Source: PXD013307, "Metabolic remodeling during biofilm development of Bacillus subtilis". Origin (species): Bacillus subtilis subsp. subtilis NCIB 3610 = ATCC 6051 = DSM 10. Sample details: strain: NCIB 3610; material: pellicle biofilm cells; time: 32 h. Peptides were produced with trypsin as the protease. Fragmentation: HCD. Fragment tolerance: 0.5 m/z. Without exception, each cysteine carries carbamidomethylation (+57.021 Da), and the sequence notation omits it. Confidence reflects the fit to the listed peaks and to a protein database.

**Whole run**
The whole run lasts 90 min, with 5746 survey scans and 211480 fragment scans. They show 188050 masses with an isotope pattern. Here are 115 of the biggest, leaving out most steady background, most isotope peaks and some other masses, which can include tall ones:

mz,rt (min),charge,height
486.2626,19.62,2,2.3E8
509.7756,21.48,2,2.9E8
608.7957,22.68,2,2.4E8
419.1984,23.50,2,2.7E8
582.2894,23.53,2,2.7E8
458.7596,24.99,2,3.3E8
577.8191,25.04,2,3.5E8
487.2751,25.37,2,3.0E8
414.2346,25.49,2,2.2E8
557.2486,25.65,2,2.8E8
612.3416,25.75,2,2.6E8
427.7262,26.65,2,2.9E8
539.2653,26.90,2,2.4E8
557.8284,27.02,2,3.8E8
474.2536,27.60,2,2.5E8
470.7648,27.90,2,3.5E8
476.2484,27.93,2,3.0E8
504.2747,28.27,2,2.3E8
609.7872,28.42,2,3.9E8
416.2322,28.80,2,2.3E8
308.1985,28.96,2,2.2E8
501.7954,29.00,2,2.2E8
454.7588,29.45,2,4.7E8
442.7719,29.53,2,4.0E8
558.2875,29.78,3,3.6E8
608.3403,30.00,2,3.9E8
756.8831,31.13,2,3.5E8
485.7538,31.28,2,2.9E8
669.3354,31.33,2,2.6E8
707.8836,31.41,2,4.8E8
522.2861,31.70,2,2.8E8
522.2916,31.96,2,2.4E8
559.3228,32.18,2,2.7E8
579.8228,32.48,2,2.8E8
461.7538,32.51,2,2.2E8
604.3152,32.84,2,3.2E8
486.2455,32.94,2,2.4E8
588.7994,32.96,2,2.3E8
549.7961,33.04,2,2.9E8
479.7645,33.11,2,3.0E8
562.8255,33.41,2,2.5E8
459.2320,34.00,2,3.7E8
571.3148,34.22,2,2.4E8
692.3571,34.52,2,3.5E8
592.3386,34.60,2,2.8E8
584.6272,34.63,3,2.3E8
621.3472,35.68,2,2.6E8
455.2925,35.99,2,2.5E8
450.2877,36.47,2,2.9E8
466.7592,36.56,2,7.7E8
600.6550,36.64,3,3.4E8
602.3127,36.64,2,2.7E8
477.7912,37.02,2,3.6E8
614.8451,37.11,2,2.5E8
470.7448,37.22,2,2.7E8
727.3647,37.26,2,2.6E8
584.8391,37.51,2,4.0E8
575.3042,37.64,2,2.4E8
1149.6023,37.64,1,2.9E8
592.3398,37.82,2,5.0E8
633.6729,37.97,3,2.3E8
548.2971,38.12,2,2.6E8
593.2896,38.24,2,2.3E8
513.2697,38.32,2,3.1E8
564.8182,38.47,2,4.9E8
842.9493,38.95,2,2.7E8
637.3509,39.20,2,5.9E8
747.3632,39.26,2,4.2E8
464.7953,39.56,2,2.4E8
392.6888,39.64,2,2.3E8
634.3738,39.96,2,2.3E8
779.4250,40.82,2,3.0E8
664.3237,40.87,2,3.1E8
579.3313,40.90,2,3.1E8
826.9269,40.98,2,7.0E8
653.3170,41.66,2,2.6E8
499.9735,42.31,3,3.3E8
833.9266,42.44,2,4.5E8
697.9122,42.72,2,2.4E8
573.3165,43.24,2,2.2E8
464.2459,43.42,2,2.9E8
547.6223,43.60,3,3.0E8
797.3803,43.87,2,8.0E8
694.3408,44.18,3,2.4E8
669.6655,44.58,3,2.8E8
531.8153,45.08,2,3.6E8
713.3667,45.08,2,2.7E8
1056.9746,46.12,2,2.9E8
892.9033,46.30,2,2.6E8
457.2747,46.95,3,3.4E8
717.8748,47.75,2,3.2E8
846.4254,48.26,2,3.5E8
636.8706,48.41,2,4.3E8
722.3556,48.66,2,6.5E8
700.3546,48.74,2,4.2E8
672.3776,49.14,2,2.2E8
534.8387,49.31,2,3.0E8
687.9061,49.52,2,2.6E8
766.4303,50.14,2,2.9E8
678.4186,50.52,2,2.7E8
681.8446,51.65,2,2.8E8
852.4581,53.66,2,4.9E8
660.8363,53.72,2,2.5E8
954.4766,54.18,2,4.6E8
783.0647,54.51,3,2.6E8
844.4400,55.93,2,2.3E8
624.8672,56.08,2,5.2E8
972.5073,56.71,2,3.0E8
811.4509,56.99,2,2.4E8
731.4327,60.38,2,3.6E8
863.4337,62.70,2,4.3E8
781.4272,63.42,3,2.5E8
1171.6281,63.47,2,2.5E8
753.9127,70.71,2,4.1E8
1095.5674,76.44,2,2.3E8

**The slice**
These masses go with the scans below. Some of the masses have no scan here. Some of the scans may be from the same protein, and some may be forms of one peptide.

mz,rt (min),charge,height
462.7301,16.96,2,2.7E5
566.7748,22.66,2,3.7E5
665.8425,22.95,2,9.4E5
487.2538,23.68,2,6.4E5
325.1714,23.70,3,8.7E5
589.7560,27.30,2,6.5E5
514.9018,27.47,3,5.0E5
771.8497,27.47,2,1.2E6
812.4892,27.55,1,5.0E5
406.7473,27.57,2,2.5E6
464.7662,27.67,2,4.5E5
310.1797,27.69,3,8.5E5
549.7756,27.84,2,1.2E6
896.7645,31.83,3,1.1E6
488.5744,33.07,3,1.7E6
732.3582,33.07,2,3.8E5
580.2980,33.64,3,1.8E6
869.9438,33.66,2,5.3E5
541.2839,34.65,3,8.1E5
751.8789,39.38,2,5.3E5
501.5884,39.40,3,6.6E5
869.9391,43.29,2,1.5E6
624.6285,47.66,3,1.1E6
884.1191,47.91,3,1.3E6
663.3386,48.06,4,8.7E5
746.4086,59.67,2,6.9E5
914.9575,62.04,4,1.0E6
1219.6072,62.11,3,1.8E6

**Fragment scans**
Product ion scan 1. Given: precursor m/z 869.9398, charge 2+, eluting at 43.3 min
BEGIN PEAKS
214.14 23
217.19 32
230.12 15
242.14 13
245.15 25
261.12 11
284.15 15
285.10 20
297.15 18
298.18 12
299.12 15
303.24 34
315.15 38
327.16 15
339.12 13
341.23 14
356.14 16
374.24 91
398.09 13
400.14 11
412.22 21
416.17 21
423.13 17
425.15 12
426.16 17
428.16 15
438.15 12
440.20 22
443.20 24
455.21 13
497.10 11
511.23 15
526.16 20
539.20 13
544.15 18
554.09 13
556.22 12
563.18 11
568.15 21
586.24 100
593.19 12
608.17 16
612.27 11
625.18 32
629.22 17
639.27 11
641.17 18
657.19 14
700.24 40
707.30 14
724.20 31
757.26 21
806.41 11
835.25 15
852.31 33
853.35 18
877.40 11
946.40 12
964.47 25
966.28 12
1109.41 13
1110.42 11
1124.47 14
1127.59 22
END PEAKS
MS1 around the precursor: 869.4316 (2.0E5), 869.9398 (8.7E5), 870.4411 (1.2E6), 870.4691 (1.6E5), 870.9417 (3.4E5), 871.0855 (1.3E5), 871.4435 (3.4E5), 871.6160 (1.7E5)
Peptide: IMEIGAGTGGTSAGIFEK - high, 99%
Matched peaks: a2 217.19 | b2 245.15 | b3-H2O 356.14 | b3 374.24 | y3 423.13 | y9++ 455.21 | b5-H2O 526.16 | b5 544.15 | y5 593.19 | y8 852.31 | y8 13C 853.35 | y10 966.28 | y12 1124.47

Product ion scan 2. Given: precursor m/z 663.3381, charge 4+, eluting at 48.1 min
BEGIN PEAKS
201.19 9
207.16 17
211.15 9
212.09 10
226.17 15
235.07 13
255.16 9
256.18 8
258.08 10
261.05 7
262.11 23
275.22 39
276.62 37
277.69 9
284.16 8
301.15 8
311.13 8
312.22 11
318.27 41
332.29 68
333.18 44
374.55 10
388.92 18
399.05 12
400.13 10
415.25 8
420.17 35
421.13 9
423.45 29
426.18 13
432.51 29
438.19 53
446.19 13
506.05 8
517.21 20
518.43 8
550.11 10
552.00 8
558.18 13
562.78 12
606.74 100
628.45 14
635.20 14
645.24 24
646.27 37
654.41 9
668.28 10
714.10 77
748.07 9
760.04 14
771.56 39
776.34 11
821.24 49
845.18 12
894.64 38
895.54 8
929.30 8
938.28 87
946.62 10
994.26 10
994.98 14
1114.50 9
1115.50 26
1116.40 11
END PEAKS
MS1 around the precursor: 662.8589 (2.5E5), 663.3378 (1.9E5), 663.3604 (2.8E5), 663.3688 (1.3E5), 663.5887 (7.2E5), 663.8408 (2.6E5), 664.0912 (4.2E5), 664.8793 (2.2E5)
Peptide: HHYPQISFVDIRPADDIEAIADK - high, 99%
Matched peaks: y2 262.11 | b2 275.22 | b5++ 332.29 | y3 333.18 | b6++ 388.92 | b3-H2O 420.17 | b3-H2O 13C 421.13 | b3 438.19 | y4 446.19 | y5 or b4-H2O 517.21 | b5-H2O 645.24 | y6 646.27 | y13++ 714.10 | y14++ 771.56 | b6 776.34 | y15++ 821.24 | y16++ 894.64 | y17++ 938.28 | b16++ 946.62

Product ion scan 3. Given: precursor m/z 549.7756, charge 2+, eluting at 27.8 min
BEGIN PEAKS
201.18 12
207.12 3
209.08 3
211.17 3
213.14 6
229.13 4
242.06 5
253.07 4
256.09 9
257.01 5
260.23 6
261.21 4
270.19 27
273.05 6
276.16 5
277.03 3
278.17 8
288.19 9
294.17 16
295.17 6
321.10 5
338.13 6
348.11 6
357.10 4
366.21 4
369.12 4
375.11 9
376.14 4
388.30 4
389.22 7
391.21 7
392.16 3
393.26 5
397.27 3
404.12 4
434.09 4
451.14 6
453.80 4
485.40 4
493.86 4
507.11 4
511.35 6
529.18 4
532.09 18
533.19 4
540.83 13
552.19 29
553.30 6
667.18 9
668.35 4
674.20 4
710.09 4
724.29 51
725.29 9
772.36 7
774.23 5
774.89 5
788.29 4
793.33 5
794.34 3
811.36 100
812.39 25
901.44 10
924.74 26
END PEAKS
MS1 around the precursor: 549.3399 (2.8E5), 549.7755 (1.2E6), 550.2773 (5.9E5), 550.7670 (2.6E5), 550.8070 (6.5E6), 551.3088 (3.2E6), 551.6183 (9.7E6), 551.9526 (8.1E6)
Peptide: SSLSGDTLYR - high, 99%
Matched peaks: a3 260.23 | b3-H2O 270.19 | b3 288.19 | y2-NH3 321.10 | y2 338.13 | b4-H2O 357.10 | b4 375.11 | y3 451.14 | b6-H2O 529.18 | precursor-H2O++ 540.83 | y4 552.19 | y4 13C 553.30 | y5 667.18 | y5 13C 668.35 | y6 724.29 | y6 13C 725.29 | y7-H2O 793.33 | y7 811.36 | y7 13C 812.39

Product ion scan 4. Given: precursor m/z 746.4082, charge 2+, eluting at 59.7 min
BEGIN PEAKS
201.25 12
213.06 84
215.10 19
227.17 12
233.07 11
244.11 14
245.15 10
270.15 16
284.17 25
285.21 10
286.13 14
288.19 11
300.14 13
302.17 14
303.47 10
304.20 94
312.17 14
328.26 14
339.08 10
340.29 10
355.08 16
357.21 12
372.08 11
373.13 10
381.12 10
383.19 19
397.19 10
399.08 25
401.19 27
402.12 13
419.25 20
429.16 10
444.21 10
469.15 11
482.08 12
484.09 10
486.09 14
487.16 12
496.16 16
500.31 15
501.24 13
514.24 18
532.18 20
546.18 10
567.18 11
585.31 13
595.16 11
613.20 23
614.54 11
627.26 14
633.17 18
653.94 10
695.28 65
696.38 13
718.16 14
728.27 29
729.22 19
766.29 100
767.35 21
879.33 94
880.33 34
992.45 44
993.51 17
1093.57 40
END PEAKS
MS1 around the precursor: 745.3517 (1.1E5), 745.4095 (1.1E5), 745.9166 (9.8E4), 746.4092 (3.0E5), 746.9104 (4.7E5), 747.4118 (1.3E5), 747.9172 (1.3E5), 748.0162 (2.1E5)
Peptide: VLADTLLAYLDER - high, 99%
Matched peaks: b2 213.06 | b3 284.17 | y2 304.20 | b4-H2O 381.12 | b4 399.08 | y3 419.25 | b5-H2O 482.08 | b5 500.31 | y4 532.18 | b6 613.20 | y5 695.28 | y5 13C 696.38 | y6 766.29 | y6 13C 767.35 | y7 879.33 | y7 13C 880.33 | y8 992.45 | y8 13C 993.51 | y9 1093.57

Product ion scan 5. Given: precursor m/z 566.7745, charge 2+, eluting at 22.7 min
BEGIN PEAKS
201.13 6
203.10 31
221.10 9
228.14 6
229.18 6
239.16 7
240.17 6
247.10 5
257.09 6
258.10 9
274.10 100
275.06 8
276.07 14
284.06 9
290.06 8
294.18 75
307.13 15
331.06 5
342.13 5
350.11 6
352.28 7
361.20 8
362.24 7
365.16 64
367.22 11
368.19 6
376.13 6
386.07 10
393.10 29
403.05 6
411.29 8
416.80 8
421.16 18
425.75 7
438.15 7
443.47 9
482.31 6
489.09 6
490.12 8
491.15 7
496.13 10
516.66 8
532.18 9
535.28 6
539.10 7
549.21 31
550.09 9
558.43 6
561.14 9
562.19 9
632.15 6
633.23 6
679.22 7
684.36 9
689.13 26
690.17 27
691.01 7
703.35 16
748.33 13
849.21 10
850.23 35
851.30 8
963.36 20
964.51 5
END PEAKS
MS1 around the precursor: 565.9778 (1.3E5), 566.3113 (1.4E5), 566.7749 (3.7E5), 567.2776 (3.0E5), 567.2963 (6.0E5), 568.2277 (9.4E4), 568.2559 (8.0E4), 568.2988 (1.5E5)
Peptide: AVLCGAAEADR - fairly high, 90%
Matched peaks: b3 284.06 | y2 290.06 | y3 361.20 | y4 490.12 | y5 561.14 | y6 632.15 | y7 689.13 | y8 849.21

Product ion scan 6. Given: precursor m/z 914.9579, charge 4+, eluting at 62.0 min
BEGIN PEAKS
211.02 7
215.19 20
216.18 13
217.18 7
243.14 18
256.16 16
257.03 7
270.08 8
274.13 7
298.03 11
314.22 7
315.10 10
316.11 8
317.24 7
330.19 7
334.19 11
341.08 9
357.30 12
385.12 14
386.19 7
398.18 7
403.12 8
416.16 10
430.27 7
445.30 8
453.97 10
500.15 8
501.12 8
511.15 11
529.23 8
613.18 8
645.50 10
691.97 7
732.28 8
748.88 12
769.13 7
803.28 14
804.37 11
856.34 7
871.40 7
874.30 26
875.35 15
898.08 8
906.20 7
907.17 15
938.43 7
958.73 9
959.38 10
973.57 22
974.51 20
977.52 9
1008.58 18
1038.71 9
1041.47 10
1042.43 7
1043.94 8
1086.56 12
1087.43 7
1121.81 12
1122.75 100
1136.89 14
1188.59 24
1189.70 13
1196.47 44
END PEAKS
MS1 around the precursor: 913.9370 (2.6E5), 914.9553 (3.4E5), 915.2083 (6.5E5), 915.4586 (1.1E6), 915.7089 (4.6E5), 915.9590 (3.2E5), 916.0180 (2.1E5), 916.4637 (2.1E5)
Peptide: AALESEGFESVFFPAEAAHDLSHQIVAASSNGLVR - fairly high, 90%
Matched peaks: b3 or y2-H2O 256.16 | y2 274.13 | b4 385.12 | y6 645.50 | y7 732.28 | y8 803.28 | y9 874.30 | y9 13C 875.35 | y10 or y19++ 973.57 | y11 1086.56 | y11 13C 1087.43

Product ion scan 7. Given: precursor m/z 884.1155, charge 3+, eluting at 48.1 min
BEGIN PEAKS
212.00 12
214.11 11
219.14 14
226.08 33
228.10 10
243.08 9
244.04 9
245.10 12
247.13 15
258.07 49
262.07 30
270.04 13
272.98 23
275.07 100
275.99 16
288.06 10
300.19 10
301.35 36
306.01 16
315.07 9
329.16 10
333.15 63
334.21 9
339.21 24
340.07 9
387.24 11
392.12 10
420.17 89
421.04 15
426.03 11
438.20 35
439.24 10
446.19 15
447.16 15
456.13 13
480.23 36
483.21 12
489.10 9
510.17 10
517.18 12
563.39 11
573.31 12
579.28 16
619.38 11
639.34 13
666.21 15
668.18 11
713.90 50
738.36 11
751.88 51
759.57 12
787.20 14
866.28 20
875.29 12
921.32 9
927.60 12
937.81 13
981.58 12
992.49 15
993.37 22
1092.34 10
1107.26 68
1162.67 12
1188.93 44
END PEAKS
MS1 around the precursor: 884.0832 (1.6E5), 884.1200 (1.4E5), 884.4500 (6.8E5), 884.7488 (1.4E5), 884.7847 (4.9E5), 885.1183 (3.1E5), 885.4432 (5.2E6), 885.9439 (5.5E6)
Same neutral mass as scan 2, at another charge and at about the same time. Shared peaks include scan 2's b2, b3, y2, y3, y4 and y13++.
Peptide: HHYPQISFVDIRPADDIEAIADK - fairly high, 90%
Matched peaks: y2-NH3 245.10 | a2 247.13 | y2 262.07 | b2 275.07 | y3-H2O 315.07 | y3 333.15 | b3-H2O 420.17 | b3-H2O 13C 421.04 | b3 438.20 | b3 13C 439.24 | y4 446.19 | y5 or b4-H2O 517.18 | y11++ 579.28 | y13++ 713.90 | b12-H2O++ or y20+++ 738.36 | b8-H2O 992.49 | b8-NH3 993.37 | y20++ 1107.26 | y21++ 1188.93

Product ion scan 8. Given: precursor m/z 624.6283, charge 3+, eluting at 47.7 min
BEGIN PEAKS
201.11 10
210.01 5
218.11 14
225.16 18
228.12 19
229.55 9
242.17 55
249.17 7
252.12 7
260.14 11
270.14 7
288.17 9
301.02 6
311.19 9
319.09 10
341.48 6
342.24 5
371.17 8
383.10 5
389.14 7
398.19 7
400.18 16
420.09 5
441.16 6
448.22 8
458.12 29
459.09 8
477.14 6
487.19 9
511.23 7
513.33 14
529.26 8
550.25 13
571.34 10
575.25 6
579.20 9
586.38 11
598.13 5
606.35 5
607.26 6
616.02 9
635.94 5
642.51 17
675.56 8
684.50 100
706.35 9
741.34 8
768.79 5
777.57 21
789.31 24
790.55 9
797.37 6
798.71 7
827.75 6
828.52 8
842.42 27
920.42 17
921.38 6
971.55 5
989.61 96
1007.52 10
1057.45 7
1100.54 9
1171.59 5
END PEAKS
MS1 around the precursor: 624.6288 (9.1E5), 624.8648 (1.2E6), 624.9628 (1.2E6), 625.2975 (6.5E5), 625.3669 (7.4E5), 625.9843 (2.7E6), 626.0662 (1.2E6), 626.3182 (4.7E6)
Peptide: GCTWPVNHMFALPADR - high, 99%
Matched peaks: b2 218.11 | y4++ 229.55 | b3-H2O 301.02 | b3 319.09 | y4-NH3 441.16 | y4 458.12 | y4 13C 459.09 | b4-H2O 487.19 | y9++ 529.26 | y5 571.34 | y10++ 586.38 | b10++ 616.02 | y11++ 635.94 | y6 or b11-H2O++ 642.51 | y12-H2O++ 675.56 | y12++ 684.50 | y13++ 777.57 | y7 789.31 | b7-H2O 797.37 | y14++ 827.75 | y8 920.42 | y8 13C 921.38 | y9 1057.45 | y10 1171.59

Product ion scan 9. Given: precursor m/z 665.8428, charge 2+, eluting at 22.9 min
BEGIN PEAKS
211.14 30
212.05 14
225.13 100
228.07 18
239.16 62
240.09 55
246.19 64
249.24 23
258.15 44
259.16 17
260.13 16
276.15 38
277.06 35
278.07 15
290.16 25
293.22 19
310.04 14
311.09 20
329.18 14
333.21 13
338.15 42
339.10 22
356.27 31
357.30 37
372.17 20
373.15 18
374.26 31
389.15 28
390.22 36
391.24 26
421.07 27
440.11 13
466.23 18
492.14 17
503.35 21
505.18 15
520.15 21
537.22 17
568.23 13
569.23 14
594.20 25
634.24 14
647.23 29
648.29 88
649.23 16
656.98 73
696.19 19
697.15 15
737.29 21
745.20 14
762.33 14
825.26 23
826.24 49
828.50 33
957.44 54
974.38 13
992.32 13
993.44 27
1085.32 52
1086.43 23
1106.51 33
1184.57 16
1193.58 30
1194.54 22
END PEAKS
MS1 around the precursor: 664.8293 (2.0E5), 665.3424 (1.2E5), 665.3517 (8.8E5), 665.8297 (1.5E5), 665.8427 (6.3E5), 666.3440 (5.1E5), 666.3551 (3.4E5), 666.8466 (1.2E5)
Peptide: HSLQQAYEQVK - high, 99%
Matched peaks: b2 225.13 | y2-H2O 228.07 | y2 246.19 | b3 338.15 | y3-H2O 356.27 | y3 374.26 | b4 466.23 | y4 503.35 | b5 594.20 | b6-H2O 647.23 | b6-NH3 or y5-H2O 648.29 | precursor-H2O++ 656.98 | y6 737.29 | b7 828.50 | b8 957.44 | y8 993.44 | y9 1106.51 | b10 1184.57 | y10 1193.58 | y10 13C 1194.54

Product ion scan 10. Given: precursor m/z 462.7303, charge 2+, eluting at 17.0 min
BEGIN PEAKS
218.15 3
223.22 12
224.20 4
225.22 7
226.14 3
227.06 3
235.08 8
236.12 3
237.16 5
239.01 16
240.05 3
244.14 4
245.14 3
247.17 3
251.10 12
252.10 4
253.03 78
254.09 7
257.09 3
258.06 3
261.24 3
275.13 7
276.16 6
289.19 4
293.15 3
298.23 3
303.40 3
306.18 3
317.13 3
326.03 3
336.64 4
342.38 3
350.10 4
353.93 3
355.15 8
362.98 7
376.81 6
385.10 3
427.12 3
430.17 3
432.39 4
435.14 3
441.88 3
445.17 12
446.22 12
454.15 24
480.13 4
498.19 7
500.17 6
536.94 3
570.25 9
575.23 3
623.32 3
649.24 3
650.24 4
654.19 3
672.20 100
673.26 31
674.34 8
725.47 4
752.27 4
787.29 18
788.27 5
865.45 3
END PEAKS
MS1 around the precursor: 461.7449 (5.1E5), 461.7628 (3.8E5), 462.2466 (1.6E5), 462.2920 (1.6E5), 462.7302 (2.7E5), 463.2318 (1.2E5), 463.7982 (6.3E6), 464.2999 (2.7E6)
Peptide: HDPEASIR - low, 60% / anything else - low, 40%
Matched peaks: b2-H2O 235.08 | b2 253.03 | b3 350.10 | y5 575.23 | y6 672.20 | y6 13C 673.26 | y7 787.29 | y7 13C 788.27

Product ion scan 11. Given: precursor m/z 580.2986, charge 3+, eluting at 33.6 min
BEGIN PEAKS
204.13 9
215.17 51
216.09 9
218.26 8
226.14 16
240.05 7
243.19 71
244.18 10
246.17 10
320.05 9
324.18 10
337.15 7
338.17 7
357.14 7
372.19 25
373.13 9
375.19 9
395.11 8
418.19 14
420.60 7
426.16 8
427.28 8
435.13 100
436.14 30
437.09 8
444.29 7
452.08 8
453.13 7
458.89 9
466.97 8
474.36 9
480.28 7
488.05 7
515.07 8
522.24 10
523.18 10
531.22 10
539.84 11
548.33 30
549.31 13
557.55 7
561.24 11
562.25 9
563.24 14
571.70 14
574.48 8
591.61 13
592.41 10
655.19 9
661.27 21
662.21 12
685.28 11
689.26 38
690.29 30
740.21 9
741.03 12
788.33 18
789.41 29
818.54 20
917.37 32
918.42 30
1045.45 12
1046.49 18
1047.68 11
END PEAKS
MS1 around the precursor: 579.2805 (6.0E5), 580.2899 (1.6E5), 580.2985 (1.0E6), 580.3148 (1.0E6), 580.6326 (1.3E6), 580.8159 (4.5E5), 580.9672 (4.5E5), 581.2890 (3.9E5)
Peptide: NQQWHQQQLIPYR - high, 99%
Matched peaks: a2 215.17 | y3++ 218.26 | b2 243.19 | y2-H2O 320.05 | y3 435.13 | y3 13C 436.14 | y8++ 523.18 | b8++ 539.84 | y4 548.33 | y4 13C 549.31 | precursor-H2O+++ 574.48 | y9++ 591.61 | y5 661.27 | y10++ 685.28 | y6 789.41 | y7 917.37 | y8 1045.45

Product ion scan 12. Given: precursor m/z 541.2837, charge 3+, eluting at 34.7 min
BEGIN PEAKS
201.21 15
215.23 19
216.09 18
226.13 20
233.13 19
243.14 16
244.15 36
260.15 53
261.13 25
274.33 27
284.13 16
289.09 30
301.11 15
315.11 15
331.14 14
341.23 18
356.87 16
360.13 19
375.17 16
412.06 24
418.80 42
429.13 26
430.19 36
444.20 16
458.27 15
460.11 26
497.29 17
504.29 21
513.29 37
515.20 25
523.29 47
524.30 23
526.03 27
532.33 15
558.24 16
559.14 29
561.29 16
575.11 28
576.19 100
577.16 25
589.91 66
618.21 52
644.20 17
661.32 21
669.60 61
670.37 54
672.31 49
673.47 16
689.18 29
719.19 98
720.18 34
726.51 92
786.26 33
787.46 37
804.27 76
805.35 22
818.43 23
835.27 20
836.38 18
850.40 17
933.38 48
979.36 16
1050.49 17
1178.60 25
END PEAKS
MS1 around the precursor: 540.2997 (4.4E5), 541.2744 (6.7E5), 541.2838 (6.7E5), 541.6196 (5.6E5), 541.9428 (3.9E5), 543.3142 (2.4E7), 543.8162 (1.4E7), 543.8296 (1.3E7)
Relative to scan 5, this peptide measures about 489.29 Da heavier. The peaks in common include scan 5's b3. Shifted by that mass: scan 5's y3 to 850.40 (y7 here), y4 to 979.36 (y8 here), y5 to 1050.49 (y9 here), y7 to 1178.60 (y11 here).
Peptide: AVLCGAAEADRTFIK - high, 98%
Matched peaks: y2-NH3 243.14 | y2 260.15 | b3 284.13 | b4 444.20 | y9++ 526.03 | b11++ 558.24 | y10++ 561.29 | y11++ 589.91 | y12++ 669.60 | y13++ 726.51 | y7 850.40 | y8 979.36 | y9 1050.49 | y11 1178.60

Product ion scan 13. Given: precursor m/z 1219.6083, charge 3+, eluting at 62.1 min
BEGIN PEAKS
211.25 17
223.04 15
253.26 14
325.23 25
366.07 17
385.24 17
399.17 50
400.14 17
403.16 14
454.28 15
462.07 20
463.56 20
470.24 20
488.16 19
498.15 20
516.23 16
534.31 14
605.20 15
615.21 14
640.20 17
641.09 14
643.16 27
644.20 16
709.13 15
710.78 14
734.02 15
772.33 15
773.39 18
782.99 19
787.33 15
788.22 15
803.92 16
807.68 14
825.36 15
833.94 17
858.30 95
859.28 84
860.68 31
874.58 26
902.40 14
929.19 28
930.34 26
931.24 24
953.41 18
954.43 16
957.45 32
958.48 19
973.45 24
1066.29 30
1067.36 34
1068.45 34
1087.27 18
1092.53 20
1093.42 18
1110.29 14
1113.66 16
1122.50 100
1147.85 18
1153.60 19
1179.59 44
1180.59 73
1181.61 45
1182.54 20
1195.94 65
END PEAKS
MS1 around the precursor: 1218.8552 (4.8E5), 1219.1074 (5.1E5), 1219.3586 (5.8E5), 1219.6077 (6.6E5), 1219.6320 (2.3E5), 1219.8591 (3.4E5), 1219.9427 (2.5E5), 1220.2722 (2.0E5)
Peptide: AALESEGFESVFFPAEAAHDLSHQIVAASSNGLVR - fairly high, 90%
Matched peaks: b4 385.24 | b5-H2O 454.28 | b7-H2O 640.20 | b8-H2O 787.33 | y16++ 833.94 | y9 874.58 | y17++ 902.40 | y10 973.45 | a11 1092.53 | b21++ 1110.29 | y22++ 1122.50 | b22++ 1153.60 | y23++ or y34+++ 1195.94

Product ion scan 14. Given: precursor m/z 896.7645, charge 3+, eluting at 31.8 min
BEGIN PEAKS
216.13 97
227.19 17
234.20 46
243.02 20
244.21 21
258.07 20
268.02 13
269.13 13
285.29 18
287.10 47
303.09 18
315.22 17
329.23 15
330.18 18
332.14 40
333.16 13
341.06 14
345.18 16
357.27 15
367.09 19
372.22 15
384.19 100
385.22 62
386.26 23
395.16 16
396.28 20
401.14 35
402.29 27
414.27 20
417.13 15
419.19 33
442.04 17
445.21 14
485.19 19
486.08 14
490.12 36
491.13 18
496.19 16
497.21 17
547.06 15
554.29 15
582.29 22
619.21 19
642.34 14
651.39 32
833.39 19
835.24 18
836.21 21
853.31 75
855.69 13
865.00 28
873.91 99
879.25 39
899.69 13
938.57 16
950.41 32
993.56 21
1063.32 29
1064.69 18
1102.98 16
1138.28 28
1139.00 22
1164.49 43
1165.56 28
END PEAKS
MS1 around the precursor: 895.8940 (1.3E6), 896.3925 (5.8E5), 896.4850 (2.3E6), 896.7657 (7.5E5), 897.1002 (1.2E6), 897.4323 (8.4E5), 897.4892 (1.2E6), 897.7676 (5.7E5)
Peptide: VVSQASNQEPAYIHTIDSEEAGQSK - high, 99%
Matched peaks: y2 234.20 | a3 258.07 | y3-NH3 345.18 | b4-H2O 396.28 | b4 414.27 | y4 419.19 | b5 485.19 | y5 490.12 | b6-H2O 554.29 | y6 619.21 | y12++ 651.39 | y8 835.24 | y16++ 873.91 | y9 950.41 | y10 1063.32 | y20++ 1102.98 | y21++ 1138.28 | y11 1164.49 | y11 13C 1165.56

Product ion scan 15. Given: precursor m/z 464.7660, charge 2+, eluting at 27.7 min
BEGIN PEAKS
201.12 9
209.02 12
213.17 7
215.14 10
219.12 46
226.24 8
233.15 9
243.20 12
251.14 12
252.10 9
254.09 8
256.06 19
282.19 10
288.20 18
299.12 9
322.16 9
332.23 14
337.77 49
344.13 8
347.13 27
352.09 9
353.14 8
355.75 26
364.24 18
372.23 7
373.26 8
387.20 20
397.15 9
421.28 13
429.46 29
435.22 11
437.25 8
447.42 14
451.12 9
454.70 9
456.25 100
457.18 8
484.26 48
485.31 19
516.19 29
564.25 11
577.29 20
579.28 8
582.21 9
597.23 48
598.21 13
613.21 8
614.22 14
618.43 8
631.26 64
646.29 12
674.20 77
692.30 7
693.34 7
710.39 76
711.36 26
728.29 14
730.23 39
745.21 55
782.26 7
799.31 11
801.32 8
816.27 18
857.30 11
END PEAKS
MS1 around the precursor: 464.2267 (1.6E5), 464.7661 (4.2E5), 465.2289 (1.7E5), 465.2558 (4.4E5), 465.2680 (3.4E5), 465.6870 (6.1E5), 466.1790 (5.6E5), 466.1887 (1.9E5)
Peptide: AFLLHAEK - high, 99%
Matched peaks: b2-H2O 201.12 | b2 219.12 | y5++ 299.12 | b3 332.23 | y3 347.13 | y6++ 355.75 | y7++ 429.46 | y4 484.26 | y4 13C 485.31 | b5-H2O 564.25 | y5-H2O 579.28 | y5 597.23 | y5 13C 598.21 | y6-H2O 692.30 | y6-NH3 693.34 | y6 710.39 | y6 13C 711.36

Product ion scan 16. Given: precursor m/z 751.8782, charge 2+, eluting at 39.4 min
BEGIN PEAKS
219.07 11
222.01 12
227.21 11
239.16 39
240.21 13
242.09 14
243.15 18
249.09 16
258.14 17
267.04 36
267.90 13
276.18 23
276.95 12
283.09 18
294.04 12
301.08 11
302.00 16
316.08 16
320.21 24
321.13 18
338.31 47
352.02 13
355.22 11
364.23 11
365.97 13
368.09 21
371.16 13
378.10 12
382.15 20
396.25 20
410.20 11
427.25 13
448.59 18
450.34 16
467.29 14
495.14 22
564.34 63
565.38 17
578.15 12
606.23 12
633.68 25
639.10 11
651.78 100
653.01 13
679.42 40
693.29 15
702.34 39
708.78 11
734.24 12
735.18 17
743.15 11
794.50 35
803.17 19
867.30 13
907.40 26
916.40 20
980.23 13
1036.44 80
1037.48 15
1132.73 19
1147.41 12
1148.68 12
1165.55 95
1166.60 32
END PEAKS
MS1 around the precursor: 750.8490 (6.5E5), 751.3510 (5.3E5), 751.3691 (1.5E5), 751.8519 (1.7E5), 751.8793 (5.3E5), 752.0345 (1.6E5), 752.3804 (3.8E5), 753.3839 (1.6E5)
Peptide: VTHEELDDLLYR - high, 99%
Matched peaks: b3-H2O or y2-H2O 320.21 | y2 or b3 338.31 | b4 467.29 | y4 564.34 | y4 13C 565.38 | b5-H2O 578.15 | y10++ 651.78 | y5 679.42 | y11++ 702.34 | precursor-H2O++ 743.15 | y6 794.50 | y7 907.40 | y8 1036.44 | y8 13C 1037.48 | y9 1165.55 | y9 13C 1166.60

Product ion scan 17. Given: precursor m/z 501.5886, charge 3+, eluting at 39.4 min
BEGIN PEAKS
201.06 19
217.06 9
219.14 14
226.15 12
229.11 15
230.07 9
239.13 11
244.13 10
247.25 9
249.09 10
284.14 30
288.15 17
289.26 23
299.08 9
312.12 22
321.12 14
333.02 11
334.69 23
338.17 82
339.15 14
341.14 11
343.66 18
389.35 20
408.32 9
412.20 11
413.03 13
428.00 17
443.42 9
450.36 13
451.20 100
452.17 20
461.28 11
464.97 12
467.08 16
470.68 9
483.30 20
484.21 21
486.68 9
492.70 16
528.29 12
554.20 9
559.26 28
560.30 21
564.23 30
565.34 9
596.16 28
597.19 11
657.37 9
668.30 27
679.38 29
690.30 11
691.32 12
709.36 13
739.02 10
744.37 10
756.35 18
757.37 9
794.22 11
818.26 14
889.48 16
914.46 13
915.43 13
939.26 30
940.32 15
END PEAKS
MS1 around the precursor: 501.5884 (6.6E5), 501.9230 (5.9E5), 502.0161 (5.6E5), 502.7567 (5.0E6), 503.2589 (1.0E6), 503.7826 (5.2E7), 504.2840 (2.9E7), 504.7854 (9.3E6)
Same neutral mass as scan 16, at another charge and at about the same time. Recurring here: scan 16's b4, y4, y5 and y6.
Peptide: VTHEELDDLLYR - high, 99%
Matched peaks: b2 201.06 | y2 or b3 338.17 | y3 451.20 | y3 13C 452.17 | b4 467.08 | y4 564.23 | y4 13C 565.34 | b5 596.16 | b5 13C 597.19 | y5 679.38 | b6 709.36 | y6 794.22 | b8 939.26 | b8 13C 940.32

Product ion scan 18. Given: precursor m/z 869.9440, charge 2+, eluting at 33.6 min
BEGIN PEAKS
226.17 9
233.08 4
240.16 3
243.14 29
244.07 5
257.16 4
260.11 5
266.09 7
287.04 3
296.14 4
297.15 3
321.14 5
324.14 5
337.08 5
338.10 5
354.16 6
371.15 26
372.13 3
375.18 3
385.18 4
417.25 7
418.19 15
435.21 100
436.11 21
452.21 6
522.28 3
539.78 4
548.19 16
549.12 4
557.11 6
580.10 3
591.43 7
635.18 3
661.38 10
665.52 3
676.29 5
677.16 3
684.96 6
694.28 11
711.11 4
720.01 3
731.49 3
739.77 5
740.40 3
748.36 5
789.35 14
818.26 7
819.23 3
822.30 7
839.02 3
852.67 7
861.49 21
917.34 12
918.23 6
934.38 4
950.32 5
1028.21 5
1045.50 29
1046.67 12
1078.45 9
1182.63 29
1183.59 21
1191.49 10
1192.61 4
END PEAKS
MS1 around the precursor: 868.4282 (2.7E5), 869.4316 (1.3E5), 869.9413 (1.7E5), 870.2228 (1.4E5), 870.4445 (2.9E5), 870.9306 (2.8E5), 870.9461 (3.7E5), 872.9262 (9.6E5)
The same neutral mass as scan 11, in a different charge state and at about the same time. The peaks in common include that scan's b2, y3, y4, y5, y6, y7, y8 and y10++.
Peptide: NQQWHQQQLIPYR - high, 99%
Matched peaks: b2-NH3 226.17 | b2 243.14 | y2-NH3 321.14 | b3-NH3 354.16 | b3 371.15 | b3 13C 372.13 | y3-H2O 417.25 | y3-NH3 418.19 | y3 435.21 | y3 13C 436.11 | y4 548.19 | y4 13C 549.12 | b4 557.11 | y5 661.38 | b5-H2O 676.29 | y10++ 684.96 | b5 694.28 | y6 789.35 | b6 822.30 | y7 917.34 | y7 13C 918.23 | b7 950.32 | y8 1045.50 | y8 13C 1046.67 | b8 1078.45 | y9 1182.63 | y9 13C 1183.59 | b9 1191.49 | b9 13C 1192.61

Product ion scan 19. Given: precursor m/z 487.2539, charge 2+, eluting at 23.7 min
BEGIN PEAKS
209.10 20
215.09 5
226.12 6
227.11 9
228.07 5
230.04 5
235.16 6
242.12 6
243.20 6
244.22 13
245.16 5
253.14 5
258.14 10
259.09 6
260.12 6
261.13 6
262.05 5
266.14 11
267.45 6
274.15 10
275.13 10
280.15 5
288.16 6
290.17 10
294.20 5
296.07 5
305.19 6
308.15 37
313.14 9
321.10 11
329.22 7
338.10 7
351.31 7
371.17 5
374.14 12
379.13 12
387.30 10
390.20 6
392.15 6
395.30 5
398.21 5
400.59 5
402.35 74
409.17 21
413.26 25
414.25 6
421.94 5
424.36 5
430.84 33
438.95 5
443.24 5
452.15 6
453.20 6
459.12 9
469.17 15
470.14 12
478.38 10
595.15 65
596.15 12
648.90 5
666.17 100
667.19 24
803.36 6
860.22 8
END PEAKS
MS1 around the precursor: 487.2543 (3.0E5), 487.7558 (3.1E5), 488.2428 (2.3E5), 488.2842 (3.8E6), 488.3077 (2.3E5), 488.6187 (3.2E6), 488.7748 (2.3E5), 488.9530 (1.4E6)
Peptide: LGHAWAYR - high, 99%
Matched peaks: a3 280.15 | b3-H2O 290.17 | b3 308.15 | y2-NH3 321.10 | y2 338.10 | b4 379.13 | y3-NH3 392.15 | y6++ 402.35 | y3 409.17 | y7++ 430.84 | precursor-H2O++ 478.38 | y4 595.15 | y4 13C 596.15 | y5 666.17 | y5 13C 667.19 | y6 803.36

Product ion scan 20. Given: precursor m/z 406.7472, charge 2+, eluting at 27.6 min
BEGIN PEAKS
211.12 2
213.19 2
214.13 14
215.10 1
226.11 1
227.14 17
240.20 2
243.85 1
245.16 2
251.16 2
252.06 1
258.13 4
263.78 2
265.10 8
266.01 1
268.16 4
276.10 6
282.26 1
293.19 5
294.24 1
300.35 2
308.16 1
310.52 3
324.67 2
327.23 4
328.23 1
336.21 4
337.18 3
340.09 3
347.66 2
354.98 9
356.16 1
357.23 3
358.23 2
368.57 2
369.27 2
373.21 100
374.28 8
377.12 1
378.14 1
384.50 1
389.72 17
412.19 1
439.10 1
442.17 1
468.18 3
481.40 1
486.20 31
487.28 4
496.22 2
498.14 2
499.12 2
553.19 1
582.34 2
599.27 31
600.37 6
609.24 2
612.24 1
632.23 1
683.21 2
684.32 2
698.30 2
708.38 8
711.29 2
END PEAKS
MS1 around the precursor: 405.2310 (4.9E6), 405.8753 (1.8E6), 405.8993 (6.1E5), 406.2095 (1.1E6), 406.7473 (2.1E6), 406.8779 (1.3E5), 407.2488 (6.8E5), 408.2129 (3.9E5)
Peptide: NVILPEK - high, 99%
Matched peaks: b2 214.13 | y2-H2O 258.13 | y2 276.10 | b3 327.23 | y3 373.21 | y3 13C 374.28 | y4-H2O 468.18 | y4 486.20 | y4 13C 487.28 | y5 599.27 | y5 13C 600.37

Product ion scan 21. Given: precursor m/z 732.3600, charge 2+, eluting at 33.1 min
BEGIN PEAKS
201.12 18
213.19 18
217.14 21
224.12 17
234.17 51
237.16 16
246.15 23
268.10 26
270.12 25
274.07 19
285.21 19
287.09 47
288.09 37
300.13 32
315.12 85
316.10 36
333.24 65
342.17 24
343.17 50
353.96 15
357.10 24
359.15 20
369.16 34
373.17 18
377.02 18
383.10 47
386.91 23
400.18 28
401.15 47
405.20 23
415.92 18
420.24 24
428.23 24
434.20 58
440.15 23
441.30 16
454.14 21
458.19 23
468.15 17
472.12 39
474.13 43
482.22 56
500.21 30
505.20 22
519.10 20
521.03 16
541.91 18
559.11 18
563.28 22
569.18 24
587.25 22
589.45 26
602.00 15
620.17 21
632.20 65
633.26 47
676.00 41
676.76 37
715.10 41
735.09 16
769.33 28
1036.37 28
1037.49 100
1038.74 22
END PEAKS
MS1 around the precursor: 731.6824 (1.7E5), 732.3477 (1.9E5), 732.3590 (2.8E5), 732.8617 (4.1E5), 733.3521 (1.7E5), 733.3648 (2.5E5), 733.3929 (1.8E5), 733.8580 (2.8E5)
Peptide: IPGCPGLHPDSWK - high, 99%
Matched peaks: b3 268.10 | y2-H2O 315.12 | y2 333.24 | a4 400.18 | y3 420.24 | b4 428.23 | y5 632.20 | y12++ 676.00 | y6 769.33 | y9 1036.37

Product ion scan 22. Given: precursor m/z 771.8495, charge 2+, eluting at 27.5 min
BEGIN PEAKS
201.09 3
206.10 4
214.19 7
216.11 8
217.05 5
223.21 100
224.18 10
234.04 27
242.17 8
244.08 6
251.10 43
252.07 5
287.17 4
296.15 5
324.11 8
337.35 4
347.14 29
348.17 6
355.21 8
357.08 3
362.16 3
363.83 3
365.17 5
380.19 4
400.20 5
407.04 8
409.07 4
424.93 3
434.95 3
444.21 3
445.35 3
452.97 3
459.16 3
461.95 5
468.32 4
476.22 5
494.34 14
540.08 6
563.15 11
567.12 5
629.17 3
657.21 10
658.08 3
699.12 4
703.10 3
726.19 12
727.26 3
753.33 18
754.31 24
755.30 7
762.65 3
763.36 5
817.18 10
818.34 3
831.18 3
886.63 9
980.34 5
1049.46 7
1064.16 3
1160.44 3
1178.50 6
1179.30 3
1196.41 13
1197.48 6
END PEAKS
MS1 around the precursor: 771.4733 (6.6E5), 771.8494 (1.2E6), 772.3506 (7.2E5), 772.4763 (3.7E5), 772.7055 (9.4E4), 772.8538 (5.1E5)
Peptide: HINEYCYTDLSK - high, 99%
Matched peaks: y2-H2O 216.11 | a2 223.21 | y2 234.04 | b2 251.10 | y3 or b3-H2O 347.14 | b3 365.17 | b4-H2O 476.22 | b4 494.34 | y5 563.15 | a5 629.17 | b5 657.21 | b5 13C 658.08 | y6 726.19 | y6 13C 727.26 | b6 817.18 | b6 13C 818.34 | b7 980.34 | y8 1049.46 | y9-H2O 1160.44 | b9 1196.41 | b9 13C 1197.48

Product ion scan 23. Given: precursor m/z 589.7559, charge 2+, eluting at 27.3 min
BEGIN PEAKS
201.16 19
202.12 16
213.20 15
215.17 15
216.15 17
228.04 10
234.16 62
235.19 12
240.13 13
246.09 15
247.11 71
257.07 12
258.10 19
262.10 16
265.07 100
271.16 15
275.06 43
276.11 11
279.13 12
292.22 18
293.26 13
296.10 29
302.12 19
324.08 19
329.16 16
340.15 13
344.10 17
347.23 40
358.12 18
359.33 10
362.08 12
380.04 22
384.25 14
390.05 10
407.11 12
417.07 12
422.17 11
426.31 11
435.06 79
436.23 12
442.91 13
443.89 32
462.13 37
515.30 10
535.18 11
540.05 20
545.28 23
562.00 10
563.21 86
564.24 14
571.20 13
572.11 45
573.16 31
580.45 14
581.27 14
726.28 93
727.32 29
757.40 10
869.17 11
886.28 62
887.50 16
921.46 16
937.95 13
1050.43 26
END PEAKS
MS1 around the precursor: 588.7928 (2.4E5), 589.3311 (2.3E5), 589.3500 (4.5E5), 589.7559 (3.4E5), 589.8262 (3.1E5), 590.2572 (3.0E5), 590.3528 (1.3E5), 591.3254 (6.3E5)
Against scan 22, this peptide measures about 364.19 Da lighter. Recurring here: scan 22's y2, y5 and y6.
Peptide: EYCYTDLSK - high, 99%
Matched peaks: y2 234.16 | a2 265.07 | b2-H2O 275.06 | y3-H2O 329.16 | y3 347.23 | b3-H2O 435.06 | b3-H2O 13C 436.23 | y7++ 443.89 | y4 462.13 | y5 563.21 | y5 13C 564.24 | y6 726.28 | y6 13C 727.32 | y7 886.28

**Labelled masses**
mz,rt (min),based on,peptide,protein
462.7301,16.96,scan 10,HDPEASIR (uncertain),"pksM, if the peptide is right"
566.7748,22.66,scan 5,AVLCGAAEADR,pksM
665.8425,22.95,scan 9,HSLQQAYEQVK,pksM
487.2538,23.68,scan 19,LGHAWAYR,pksM
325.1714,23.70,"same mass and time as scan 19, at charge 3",LGHAWAYR,pksM
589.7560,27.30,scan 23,EYCYTDLSK,pksM (or a close relative)
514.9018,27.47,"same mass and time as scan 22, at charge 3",HINEYCYTDLSK,pksM
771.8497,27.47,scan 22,HINEYCYTDLSK,pksM
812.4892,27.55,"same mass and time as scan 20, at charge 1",NVILPEK,pksM
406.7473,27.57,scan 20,NVILPEK,pksM
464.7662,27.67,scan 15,AFLLHAEK,pksM
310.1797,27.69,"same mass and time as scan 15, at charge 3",AFLLHAEK,pksM
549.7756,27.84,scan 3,SSLSGDTLYR,pksM
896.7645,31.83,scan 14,VVSQASNQEPAYIHTIDSEEAGQSK,pksM
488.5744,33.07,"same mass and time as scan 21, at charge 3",IPGCPGLHPDSWK,pksM
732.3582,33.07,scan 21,IPGCPGLHPDSWK,pksM
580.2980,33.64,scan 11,NQQWHQQQLIPYR,pksM
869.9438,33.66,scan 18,NQQWHQQQLIPYR,pksM
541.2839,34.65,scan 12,AVLCGAAEADRTFIK,pksM
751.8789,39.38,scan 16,VTHEELDDLLYR,pksM
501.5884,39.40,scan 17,VTHEELDDLLYR,pksM
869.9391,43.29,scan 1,IMEIGAGTGGTSAGIFEK,pksM
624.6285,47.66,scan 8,GCTWPVNHMFALPADR,pksM
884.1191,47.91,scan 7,HHYPQISFVDIRPADDIEAIADK,pksM
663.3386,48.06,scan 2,HHYPQISFVDIRPADDIEAIADK,pksM
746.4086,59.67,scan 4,VLADTLLAYLDER,pksM
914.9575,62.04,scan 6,AALESEGFESVFFPAEAAHDLSHQIVAASSNGLVR,pksM
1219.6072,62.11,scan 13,AALESEGFESVFFPAEAAHDLSHQIVAASSNGLVR,pksM

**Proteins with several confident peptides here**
- Scans 1, 2, 3, 4, 5, 6, 7, 8, 9, 11, 12, 13, 14, 15, 16, 17, 18, 19, 20, 21, 22 and 23: 18 peptides of Polyketide synthase PksM (pksM, P40872). These scans cover residues 1339-1376, 1475-1521, 1588-1598, 1791-1802, 1939-1951, 1962-1979, 1986-2005, 2099-2146 and 2151-2182 of its 4262 residues. 1 of the peptides could also come from a close relative. Scan 10 may belong here too.